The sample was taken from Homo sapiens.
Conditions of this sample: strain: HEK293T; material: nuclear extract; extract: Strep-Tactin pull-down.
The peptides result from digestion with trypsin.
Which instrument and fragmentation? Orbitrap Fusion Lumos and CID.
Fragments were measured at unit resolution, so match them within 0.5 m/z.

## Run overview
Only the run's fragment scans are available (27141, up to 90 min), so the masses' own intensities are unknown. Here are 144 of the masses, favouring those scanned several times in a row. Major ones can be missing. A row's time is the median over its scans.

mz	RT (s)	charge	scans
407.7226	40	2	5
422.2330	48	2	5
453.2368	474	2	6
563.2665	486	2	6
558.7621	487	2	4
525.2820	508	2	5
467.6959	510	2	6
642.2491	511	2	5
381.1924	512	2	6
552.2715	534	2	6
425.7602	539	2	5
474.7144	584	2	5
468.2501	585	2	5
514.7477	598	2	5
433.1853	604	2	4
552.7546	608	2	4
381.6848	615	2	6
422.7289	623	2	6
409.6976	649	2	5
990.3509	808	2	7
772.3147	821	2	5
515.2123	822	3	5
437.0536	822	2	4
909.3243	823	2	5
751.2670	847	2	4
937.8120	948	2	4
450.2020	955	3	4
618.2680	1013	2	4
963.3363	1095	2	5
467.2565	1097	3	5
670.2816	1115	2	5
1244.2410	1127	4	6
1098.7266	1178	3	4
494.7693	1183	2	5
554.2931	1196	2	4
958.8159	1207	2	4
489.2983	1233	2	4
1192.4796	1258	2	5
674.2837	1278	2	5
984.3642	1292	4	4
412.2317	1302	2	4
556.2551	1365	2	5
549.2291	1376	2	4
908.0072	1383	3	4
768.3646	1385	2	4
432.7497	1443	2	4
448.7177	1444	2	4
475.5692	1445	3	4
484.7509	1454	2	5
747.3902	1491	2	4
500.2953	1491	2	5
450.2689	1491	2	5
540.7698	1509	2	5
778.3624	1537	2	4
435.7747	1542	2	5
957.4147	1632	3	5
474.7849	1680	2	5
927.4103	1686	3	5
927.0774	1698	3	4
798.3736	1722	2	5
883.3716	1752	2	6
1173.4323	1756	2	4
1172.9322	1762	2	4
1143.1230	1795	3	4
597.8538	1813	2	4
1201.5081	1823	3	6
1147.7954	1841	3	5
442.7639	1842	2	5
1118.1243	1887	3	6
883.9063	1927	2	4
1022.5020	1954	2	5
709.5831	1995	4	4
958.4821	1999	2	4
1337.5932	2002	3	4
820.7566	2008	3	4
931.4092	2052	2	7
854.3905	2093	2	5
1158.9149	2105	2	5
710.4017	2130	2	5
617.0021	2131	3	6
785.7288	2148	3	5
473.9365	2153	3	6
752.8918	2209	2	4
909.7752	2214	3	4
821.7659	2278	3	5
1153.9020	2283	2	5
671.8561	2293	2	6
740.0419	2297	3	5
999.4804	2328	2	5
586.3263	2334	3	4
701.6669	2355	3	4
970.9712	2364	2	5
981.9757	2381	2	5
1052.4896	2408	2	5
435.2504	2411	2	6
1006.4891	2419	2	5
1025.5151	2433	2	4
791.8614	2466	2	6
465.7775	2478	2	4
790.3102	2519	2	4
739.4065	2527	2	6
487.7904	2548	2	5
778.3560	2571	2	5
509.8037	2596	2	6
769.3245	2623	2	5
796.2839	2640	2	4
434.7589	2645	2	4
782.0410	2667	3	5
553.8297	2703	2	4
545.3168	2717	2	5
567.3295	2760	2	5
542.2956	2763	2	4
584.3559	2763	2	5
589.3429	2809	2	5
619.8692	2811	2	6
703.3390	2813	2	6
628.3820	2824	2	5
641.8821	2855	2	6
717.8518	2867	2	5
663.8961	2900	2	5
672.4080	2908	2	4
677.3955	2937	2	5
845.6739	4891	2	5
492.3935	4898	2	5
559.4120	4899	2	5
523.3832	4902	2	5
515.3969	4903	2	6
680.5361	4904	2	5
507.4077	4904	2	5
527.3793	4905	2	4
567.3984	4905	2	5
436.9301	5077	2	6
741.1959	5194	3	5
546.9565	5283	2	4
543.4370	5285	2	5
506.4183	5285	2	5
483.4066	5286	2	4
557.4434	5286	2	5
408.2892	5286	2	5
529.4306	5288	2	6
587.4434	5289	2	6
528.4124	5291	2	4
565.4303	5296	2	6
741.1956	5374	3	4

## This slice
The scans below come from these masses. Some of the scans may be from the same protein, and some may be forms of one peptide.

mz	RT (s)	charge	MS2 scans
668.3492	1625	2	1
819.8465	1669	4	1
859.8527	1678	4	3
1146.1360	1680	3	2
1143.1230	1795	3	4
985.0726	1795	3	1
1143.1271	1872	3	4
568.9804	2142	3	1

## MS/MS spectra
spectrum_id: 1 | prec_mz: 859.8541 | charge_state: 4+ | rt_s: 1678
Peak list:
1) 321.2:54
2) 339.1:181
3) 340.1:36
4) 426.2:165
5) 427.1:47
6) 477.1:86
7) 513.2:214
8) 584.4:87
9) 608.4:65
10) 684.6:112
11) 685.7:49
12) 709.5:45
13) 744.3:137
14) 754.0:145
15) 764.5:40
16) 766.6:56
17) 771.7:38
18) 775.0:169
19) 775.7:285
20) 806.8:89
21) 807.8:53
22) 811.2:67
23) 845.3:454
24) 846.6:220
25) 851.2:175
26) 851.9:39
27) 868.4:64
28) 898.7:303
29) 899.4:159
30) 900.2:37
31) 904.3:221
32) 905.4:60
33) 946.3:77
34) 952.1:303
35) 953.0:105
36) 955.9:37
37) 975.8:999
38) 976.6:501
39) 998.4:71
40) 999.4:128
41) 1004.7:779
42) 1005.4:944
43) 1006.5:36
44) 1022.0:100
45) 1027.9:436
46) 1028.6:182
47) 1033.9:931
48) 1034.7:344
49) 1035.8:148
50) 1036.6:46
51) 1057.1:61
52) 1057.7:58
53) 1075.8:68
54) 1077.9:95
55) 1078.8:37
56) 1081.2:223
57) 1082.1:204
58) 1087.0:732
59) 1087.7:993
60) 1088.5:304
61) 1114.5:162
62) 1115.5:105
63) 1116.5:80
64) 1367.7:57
Annotated peaks: 339.1 y2, 426.2 y3, 513.2 y4, 584.4 y5, 744.3 y6, 904.3 y7, 1114.5 y9, 764.5 y12(2+), 851.2 y14(2+), 868.4 b14(2+), 845.3 b21(3+), 898.7 b22(3+), 975.8 b24(3+), 1004.7 b25(3+), 1033.9 b26(3+), 1087.0 b27(3+), 321.2 y2-H2O, 999.4 y8-H2O, 1028.6 y17-H2O(2+), 427.1 y3 M+1, 905.4 y7 M+1, 1115.5 y9 M+1
Sequence: VSC(cam)HTTC(cam)YRPTC(cam)VISSC(cam)PRPLC(cam)C(cam)ASSC(cam)C(cam), 0.99

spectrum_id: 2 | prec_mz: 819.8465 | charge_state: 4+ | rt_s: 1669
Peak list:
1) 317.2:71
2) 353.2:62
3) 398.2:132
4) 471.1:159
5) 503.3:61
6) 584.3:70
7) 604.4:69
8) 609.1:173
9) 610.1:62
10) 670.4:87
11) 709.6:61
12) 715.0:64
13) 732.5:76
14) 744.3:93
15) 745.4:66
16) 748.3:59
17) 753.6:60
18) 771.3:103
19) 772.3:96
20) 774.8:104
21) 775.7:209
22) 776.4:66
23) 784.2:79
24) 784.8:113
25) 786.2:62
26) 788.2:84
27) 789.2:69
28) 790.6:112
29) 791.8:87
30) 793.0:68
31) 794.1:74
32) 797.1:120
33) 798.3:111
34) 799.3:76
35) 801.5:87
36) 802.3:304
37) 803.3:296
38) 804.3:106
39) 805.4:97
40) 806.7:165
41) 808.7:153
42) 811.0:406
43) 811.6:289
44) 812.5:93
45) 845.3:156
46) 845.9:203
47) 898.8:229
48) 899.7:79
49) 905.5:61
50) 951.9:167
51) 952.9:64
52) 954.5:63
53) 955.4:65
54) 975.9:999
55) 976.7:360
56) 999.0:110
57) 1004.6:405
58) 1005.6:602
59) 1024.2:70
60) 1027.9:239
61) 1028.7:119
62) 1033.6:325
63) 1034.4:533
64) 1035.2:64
Relative to scan 1, this peptide measures about 160.03 Da lighter. Recurring here: scan 1's b21(3+), b24(3+), b25(3+) and b26(3+). Moved by the same mass, divided by the ion's charge: scan 1's y4 to 353.2 (y3 here), y6 to 584.3 (y5 here), y7 to 744.3 (y6 here), y9 to 954.5 (y8 here), y14(2+) to 771.3 (y13(2+) here).
Annotated peaks: 353.2 y3, 584.3 y5, 744.3 y6, 954.5 y8, 604.4 y10(2+), 771.3 y13(2+), 811.0 y20(3+), 955.4 b16(2+), 845.3 b21(3+), 951.9 b23(3+), 975.9 b24(3+), 1004.6 b25(3+), 1033.6 b26(3+)
Sequence: VSC(cam)HTTC(cam)YRPTC(cam)VISSC(cam)PRPLC(cam)C(cam)ASSC(cam), 0.80

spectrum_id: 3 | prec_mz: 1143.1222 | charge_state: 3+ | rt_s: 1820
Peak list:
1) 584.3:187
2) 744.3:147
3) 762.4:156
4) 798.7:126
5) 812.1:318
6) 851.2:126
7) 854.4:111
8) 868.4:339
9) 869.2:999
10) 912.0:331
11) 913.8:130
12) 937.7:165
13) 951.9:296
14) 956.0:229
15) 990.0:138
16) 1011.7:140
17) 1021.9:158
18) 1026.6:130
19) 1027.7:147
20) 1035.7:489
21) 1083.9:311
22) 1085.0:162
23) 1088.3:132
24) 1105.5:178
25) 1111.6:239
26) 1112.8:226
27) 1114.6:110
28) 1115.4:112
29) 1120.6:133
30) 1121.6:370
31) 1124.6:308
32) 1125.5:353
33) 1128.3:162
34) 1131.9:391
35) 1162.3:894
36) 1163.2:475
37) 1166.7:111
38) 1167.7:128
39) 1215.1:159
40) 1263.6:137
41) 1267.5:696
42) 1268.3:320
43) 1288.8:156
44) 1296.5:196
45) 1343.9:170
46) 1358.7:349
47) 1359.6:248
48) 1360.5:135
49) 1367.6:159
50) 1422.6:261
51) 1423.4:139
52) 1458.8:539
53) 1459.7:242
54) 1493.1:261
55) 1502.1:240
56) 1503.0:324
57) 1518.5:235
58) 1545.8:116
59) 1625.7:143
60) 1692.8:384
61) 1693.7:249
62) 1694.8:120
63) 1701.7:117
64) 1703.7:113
Annotated peaks: 584.3 y5, 744.3 y6, 1105.5 y9, 1358.7 y11, 1518.5 y12, 1692.8 y14, 1131.9 y19(2+), 762.4 b12(2+), 812.1 b13(2+), 868.4 b14(2+), 912.0 b15(2+), 1035.7 b17(2+), 1162.3 b19(2+), 1267.5 b21(2+), 1502.1 b25(2+), 1026.6 b17-H2O(2+), 1359.6 y11 M+1, 1693.7 y14 M+1
Sequence: VSC(cam)HTTC(cam)YRPTC(cam)VISSC(cam)PRPLC(triox)C(cam)ASSC(cam)C(cam), 0.40

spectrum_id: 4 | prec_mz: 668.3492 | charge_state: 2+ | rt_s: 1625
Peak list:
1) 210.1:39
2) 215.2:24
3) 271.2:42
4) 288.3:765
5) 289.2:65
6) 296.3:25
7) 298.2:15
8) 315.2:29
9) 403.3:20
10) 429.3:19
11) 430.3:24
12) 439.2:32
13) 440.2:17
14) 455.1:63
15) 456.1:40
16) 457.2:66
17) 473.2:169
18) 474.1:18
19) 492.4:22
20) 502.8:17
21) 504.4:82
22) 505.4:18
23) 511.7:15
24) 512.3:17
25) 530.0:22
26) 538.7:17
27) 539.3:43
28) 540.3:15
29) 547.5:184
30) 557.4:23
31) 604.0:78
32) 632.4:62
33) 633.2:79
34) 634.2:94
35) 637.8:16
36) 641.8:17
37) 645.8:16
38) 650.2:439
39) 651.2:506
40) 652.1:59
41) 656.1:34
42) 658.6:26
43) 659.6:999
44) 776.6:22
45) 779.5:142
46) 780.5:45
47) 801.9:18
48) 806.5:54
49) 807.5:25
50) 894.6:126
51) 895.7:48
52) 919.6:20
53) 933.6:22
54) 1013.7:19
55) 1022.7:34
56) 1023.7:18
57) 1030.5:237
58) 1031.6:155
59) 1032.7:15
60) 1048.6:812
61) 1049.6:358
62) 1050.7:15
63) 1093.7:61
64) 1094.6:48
Annotated peaks: 288.3 y2, 403.3 y3, 504.4 y4, 632.4 y5, 779.5 y6, 894.6 y7, 1022.7 y8, 1093.7 y9, 547.5 y9(2+), 604.0 y10(2+), 557.4 b5, 933.6 b8, 1048.6 b9, 271.2 y2-NH3, 296.3 b3-H2O, 539.3 b5-H2O, 1030.5 b9-H2O, 215.2 a2, 659.6 parent-H2O(2+), 505.4 y4 M+1, 780.5 y6 M+1, 895.7 y7 M+1, 1023.7 y8 M+1, 1049.6 b9 M+1, 1094.6 y9 M+1
Sequence: EIAQDFKTDLR, 0.99

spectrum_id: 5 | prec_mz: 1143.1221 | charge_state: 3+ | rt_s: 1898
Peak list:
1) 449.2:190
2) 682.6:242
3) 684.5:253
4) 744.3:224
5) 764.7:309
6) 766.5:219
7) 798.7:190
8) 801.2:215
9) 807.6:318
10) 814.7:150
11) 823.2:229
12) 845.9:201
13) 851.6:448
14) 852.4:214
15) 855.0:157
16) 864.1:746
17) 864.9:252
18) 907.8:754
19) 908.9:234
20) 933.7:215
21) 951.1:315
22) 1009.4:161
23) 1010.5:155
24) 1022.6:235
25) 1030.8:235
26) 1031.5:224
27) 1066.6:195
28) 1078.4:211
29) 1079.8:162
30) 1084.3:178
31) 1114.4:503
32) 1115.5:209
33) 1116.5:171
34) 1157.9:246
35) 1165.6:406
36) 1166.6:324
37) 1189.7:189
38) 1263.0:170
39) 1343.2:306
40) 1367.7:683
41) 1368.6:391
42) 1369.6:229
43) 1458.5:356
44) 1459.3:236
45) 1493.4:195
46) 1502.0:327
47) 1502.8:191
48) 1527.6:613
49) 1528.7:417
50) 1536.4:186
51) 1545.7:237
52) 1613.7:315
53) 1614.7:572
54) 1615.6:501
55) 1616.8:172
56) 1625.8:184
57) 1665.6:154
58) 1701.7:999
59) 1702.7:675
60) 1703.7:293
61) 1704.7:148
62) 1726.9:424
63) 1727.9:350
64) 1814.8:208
Compared with scan 1, the neutral mass is about 9.04 Da lighter. Shared peaks include that scan's y6, y9 and y14(2+). Shifted by that mass, divided by the ion's charge: scan 1's b14(2+) to 864.1.
Annotated peaks: 744.3 y6, 1114.4 y9, 1367.7 y11, 684.5 y11(2+), 1527.6 y12, 1614.7 y13, 1701.7 y14, 851.6 y14(2+), 1814.8 y15, 1009.4 b8, 1165.6 b9, 682.6 b11(2+), 1613.7 b13, 807.6 b13(2+), 1726.9 b14, 864.1 b14(2+), 951.1 b16(2+), 1079.8 b18(2+), 1157.9 b19(2+), 1263.0 b21(2+), 1458.5 b24(2+), 1502.0 b25(2+), 855.0 b14-H2O(2+), 1536.4 b26-H2O(2+), 907.8 b15(2+) or y15(2+), 1030.8 b26(3+) or b17(2+), 1115.5 y9 M+1, 1166.6 b9 M+1, 1368.6 y11 M+1, 1528.7 y12 M+1, 1615.6 y13 M+1, 1702.7 y14 M+1, 1727.9 b14 M+1
Sequence: VSC(cam)HTTC(cam)YRPTC(triox)VISSC(cam)PRPLC(cam)C(cam)ASSC(cam)C(cam), 0.85

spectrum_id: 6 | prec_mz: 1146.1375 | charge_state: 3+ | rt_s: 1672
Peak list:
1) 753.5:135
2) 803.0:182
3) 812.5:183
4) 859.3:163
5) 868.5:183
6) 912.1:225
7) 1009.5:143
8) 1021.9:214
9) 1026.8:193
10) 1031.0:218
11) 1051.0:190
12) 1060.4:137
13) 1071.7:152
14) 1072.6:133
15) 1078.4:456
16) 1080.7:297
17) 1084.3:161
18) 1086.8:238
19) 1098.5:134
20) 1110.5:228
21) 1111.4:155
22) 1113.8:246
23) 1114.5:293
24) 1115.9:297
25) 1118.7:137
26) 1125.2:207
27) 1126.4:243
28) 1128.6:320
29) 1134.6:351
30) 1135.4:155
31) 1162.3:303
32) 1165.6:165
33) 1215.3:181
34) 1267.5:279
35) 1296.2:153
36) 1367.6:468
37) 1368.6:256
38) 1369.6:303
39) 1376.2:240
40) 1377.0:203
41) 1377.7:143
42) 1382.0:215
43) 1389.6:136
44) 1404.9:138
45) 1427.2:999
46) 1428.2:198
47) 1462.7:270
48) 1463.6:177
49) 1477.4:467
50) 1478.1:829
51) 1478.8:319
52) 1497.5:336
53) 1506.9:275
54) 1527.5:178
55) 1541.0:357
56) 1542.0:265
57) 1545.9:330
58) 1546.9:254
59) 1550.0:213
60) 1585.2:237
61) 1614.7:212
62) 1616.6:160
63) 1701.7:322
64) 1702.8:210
Compared with scan 5, this peptide measures about 9.05 Da heavier. The peaks in common include that scan's b8, b9, y9, y11, y12, y13 and y14. Shifted by that mass, divided by the ion's charge: that scan's b14(2+) to 868.5, b19(2+) to 1162.3, b21(2+) to 1267.5, b24(2+) to 1462.7.
Annotated peaks: 1114.5 y9, 1367.6 y11, 1527.5 y12, 1614.7 y13, 1701.7 y14, 1296.2 y21(2+), 1376.2 y22(2+), 1477.4 y24(2+), 1545.9 y25(2+), 1031.0 y25(3+), 1009.5 b8, 1165.6 b9, 868.5 b14(2+), 1162.3 b19(2+), 1267.5 b21(2+), 1462.7 b24(2+), 1550.0 b26(2+), 1497.5 b25-H2O(2+), 1541.0 b26-H2O(2+), 1084.3 b18(2+) or y26(3+), 1368.6 y11 M+1, 1702.8 y14 M+1
Sequence: VSC(cam)HTTC(cam)YRPTC(cam)VISSC(cam)PRPLC(cam)C(cam)ASSC(cam)C(cam), 0.99

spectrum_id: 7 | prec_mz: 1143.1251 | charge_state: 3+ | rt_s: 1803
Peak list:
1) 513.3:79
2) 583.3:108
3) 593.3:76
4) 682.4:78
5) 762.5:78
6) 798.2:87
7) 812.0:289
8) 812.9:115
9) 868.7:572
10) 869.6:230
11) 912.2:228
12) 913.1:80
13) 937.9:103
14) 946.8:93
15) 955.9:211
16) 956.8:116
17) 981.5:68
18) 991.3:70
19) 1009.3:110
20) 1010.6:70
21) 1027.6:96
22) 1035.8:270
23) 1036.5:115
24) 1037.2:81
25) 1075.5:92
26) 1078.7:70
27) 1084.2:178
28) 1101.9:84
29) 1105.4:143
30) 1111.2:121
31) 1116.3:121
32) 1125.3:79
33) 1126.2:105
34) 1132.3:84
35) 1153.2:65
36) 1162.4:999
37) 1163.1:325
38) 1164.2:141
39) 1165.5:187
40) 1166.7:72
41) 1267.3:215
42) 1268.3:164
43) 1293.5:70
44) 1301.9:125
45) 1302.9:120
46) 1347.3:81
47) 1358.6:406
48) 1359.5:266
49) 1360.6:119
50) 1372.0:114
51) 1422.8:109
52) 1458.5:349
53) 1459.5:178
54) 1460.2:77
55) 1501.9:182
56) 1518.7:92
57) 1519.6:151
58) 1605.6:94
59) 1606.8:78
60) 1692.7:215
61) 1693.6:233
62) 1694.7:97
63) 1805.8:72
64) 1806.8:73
The same precursor as scan 5, but 2 min earlier. A modification may sit on another residue here, which would move the fragments between the two sites. Recurring here: that scan's b8, b9, b11(2+), b24(2+) and b25(2+).
Annotated peaks: 513.3 y4, 1105.4 y9, 1358.6 y11, 1518.7 y12, 1605.6 y13, 1692.7 y14, 1805.8 y15, 1132.3 y19(2+), 1372.0 y22(2+), 1009.3 b8, 1165.5 b9, 583.3 b9(2+), 682.4 b11(2+), 762.5 b12(2+), 812.0 b13(2+), 868.7 b14(2+), 912.2 b15(2+), 955.9 b16(2+), 1035.8 b17(2+), 1162.4 b19(2+), 1267.3 b21(2+), 1347.3 b22(2+), 1458.5 b24(2+), 1501.9 b25(2+), 1153.2 b19-H2O(2+), 981.5 a8, 1084.2 b18(2+) or b27(3+), 1166.7 b9 M+1, 1359.5 y11 M+1, 1693.6 y14 M+1, 1806.8 y15 M+1
Sequence: VSC(cam)HTTC(cam)YRPTC(cam)VISSC(cam)PRPLC(cam)C(triox)ASSC(cam)C(cam), 0.85

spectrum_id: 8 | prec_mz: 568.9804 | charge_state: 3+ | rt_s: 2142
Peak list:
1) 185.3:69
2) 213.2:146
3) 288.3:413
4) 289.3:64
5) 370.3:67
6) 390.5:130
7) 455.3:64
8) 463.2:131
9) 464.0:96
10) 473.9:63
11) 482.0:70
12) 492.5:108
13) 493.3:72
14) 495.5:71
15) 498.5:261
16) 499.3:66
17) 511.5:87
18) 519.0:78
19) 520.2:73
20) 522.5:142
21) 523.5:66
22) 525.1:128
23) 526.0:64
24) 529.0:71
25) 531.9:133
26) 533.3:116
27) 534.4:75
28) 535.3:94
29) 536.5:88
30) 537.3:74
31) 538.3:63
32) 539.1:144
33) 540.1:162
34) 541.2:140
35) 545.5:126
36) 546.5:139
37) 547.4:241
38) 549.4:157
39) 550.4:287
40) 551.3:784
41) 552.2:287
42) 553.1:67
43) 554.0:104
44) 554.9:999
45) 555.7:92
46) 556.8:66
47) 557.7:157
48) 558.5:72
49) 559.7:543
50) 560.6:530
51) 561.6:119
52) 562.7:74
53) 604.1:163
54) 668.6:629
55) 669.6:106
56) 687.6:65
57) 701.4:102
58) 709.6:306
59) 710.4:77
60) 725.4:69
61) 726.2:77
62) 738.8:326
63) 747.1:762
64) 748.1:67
Compared with scan 4, the neutral mass is about 369.24 Da heavier. The peaks in common include that scan's y2, y9(2+) and y10(2+).
Annotated peaks: 288.3 y2, 390.5 y6(2+), 547.4 y9(2+), 604.1 y10(2+), 668.6 y11(2+), 747.1 y12(2+), 498.5 y12(3+), 213.2 b2, 370.3 b3, 709.6 b12(2+)
Sequence: LVR(cit)EIAQDFKTDLR, 0.90

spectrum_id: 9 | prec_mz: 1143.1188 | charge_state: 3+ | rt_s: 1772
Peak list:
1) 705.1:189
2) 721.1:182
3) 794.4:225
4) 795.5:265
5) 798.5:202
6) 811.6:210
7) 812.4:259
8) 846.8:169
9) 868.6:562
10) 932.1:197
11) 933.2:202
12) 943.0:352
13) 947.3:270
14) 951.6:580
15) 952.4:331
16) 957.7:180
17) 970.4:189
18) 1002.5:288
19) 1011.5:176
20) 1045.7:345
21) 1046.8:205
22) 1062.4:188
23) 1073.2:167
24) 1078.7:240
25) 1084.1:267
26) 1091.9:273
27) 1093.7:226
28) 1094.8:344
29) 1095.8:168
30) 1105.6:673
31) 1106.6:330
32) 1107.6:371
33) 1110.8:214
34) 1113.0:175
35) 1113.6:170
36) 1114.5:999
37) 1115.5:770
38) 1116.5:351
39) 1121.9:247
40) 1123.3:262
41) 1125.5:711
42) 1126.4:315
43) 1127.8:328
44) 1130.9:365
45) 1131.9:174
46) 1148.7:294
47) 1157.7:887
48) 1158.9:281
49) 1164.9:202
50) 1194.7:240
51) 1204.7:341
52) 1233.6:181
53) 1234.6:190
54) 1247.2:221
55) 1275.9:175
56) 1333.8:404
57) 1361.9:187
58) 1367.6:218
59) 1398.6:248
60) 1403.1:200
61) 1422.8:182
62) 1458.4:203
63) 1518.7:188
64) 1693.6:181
Annotated peaks: 1114.5 y9, 1367.6 y11, 1518.7 y12, 846.8 y14(2+), 868.6 b14(2+), 1157.7 b19(2+), 1422.8 b23(2+), 1458.4 b24(2+), 1115.5 y9 M+1
Sequence: VSC(cam)HTTC(cam)YRPTC(cam)VISSC(triox)PRPLC(cam)C(cam)ASSC(cam)C(cam), 0.35

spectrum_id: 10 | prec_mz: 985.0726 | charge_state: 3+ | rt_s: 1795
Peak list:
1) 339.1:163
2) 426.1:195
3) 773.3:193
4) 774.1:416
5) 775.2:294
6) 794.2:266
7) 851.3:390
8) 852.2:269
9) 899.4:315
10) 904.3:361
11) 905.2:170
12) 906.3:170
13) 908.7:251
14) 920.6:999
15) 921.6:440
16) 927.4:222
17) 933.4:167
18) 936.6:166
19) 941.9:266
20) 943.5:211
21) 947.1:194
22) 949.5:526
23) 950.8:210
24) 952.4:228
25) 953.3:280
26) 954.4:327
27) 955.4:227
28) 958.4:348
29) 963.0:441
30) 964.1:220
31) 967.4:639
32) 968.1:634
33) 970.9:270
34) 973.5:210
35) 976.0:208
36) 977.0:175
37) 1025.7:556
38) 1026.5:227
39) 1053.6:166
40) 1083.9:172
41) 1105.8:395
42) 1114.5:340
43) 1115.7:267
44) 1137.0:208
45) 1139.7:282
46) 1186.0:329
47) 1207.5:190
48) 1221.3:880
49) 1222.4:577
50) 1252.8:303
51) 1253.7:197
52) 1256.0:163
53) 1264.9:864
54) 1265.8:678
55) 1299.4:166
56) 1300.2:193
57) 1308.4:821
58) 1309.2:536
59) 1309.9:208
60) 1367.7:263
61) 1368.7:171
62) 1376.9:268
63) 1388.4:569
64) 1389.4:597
Relative to scan 1, the neutral mass is about 483.19 Da lighter. Shared peaks include scan 1's y2, y3, y7, y9 and y14(2+).
Annotated peaks: 339.1 y2, 426.1 y3, 904.3 y7, 1114.5 y9, 1367.7 y11, 851.3 y14(2+), 1139.7 b9, 1252.8 b10, 794.2 b13(2+), 920.6 b15(2+), 1025.7 b17(2+), 1105.8 b18(2+), 1186.0 b19(2+), 1221.3 b20(2+), 1264.9 b21(2+), 1308.4 b22(2+), 1388.4 b23(2+), 905.2 y7 M+1, 1115.7 y9 M+1, 1253.7 b10 M+1, 1368.7 y11 M+1
Sequence: TTC(cam)YRPTC(cam)VISSC(cam)PRPLC(cam)C(cam)ASSC(cam)C(cam), 0.90

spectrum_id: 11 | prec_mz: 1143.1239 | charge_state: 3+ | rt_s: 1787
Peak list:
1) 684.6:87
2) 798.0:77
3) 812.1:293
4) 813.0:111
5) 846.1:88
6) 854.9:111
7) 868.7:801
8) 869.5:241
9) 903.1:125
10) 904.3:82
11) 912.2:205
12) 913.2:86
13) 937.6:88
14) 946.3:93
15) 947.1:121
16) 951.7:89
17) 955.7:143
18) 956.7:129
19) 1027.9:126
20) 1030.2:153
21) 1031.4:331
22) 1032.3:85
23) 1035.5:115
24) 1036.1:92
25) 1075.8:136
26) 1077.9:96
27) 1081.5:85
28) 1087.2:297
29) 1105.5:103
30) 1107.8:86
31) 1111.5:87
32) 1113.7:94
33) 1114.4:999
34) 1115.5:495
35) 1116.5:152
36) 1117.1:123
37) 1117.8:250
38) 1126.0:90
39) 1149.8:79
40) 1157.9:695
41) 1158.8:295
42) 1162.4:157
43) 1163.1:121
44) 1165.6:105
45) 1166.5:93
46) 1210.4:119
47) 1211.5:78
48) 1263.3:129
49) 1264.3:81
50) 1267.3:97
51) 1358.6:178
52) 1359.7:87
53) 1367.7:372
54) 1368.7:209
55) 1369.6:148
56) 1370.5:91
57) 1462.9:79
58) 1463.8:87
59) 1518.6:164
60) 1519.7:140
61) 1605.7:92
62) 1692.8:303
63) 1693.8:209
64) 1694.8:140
Annotated peaks: 1114.4 y9, 1367.7 y11, 684.6 y11(2+), 1518.6 y12, 1605.7 y13, 1692.8 y14, 1210.4 y20(2+), 1081.5 y26(3+), 1165.6 b9, 812.1 b13(2+), 868.7 b14(2+), 912.2 b15(2+), 955.7 b16(2+), 1031.4 b17(2+), 1157.9 b19(2+), 1115.5 y9 M+1, 1166.5 b9 M+1, 1368.7 y11 M+1, 1519.7 y12 M+1, 1693.8 y14 M+1
Sequence: VSC(cam)HTTC(cam)YRPTC(cam)VISSC(triox)PRPLC(cam)C(cam)ASSC(cam)C(cam), 0.40

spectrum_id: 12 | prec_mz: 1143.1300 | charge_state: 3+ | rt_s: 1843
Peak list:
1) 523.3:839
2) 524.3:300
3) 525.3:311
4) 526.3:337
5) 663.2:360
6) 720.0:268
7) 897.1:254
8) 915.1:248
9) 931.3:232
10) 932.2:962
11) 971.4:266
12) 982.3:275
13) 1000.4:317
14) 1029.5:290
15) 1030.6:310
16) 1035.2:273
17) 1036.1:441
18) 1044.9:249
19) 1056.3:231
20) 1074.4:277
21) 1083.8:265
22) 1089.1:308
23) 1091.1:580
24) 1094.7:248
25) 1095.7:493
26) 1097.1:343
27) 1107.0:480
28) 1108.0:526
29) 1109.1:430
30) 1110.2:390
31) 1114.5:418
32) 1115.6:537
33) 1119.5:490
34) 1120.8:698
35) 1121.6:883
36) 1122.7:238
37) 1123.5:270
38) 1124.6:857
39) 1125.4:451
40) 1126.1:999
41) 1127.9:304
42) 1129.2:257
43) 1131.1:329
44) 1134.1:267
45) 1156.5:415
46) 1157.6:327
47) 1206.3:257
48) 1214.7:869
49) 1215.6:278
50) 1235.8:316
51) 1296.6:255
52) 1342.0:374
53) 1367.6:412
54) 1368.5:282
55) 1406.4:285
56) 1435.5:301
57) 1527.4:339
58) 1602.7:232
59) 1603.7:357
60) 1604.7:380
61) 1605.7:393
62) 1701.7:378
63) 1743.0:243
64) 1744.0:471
Annotated peaks: 1114.5 y9, 1367.6 y11, 1527.4 y12, 1701.7 y14, 1214.7 y20(2+), 915.1 y22(3+), 1000.4 b8, 1156.5 b9, 1206.3 b20(2+), 1083.8 b27(3+), 982.3 b8-H2O or y24(3+), 1030.6 b26(3+) or b17(2+), 1368.5 y11 M+1
Sequence: VSC(cam)HTTC(triox)YRPTC(cam)VISSC(cam)PRPLC(cam)C(cam)ASSC(cam)C(cam), 0.35

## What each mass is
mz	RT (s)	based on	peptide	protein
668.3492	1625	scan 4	EIAQDFKTDLR	H3-3A (or a close relative)
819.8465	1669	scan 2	VSC(cam)HTTC(cam)YRPTC(cam)VISSC(cam)PRPLC(cam)C(cam)ASSC(cam) (uncertain)	KRTAP4-9 (or a close relative), a contaminant, if the peptide is right
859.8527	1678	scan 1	VSC(cam)HTTC(cam)YRPTC(cam)VISSC(cam)PRPLC(cam)C(cam)ASSC(cam)C(cam)	KRTAP4-9 (or a close relative), a contaminant
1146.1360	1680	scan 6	VSC(cam)HTTC(cam)YRPTC(cam)VISSC(cam)PRPLC(cam)C(cam)ASSC(cam)C(cam)	KRTAP4-9 (or a close relative), a contaminant
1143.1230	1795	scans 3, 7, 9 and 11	VSC(cam)HTTC(cam)YRPTC(cam)VISSC(cam)PRPLC(cam)C(triox)ASSC(cam)C(cam)	KRTAP4-9 (or a close relative), a contaminant
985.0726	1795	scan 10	TTC(cam)YRPTC(cam)VISSC(cam)PRPLC(cam)C(cam)ASSC(cam)C(cam)	KRTAP4-9 (or a close relative), a contaminant
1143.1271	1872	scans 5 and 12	VSC(cam)HTTC(cam)YRPTC(triox)VISSC(cam)PRPLC(cam)C(cam)ASSC(cam)C(cam)	KRTAP4-9 (or a close relative), a contaminant
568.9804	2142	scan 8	LVR(cit)EIAQDFKTDLR	H3-3A (or a close relative)

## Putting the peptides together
- Scans 1, 5, 6, 7 and 10: 2 peptides of Keratin-associated protein 4-9 (KRTAP4-9, Q9BYQ8), a common contaminant. These scans cover residues 183-210 of its 210 residues. Each could also come from a close relative. Scans 2, 3, 9, 11 and 12 may belong here too.
- Scans 4 and 8: 2 peptides of Histone H3.3 (H3-3A, P84243). These scans cover residues 71-84 of its 136 residues. Each could also come from a close relative.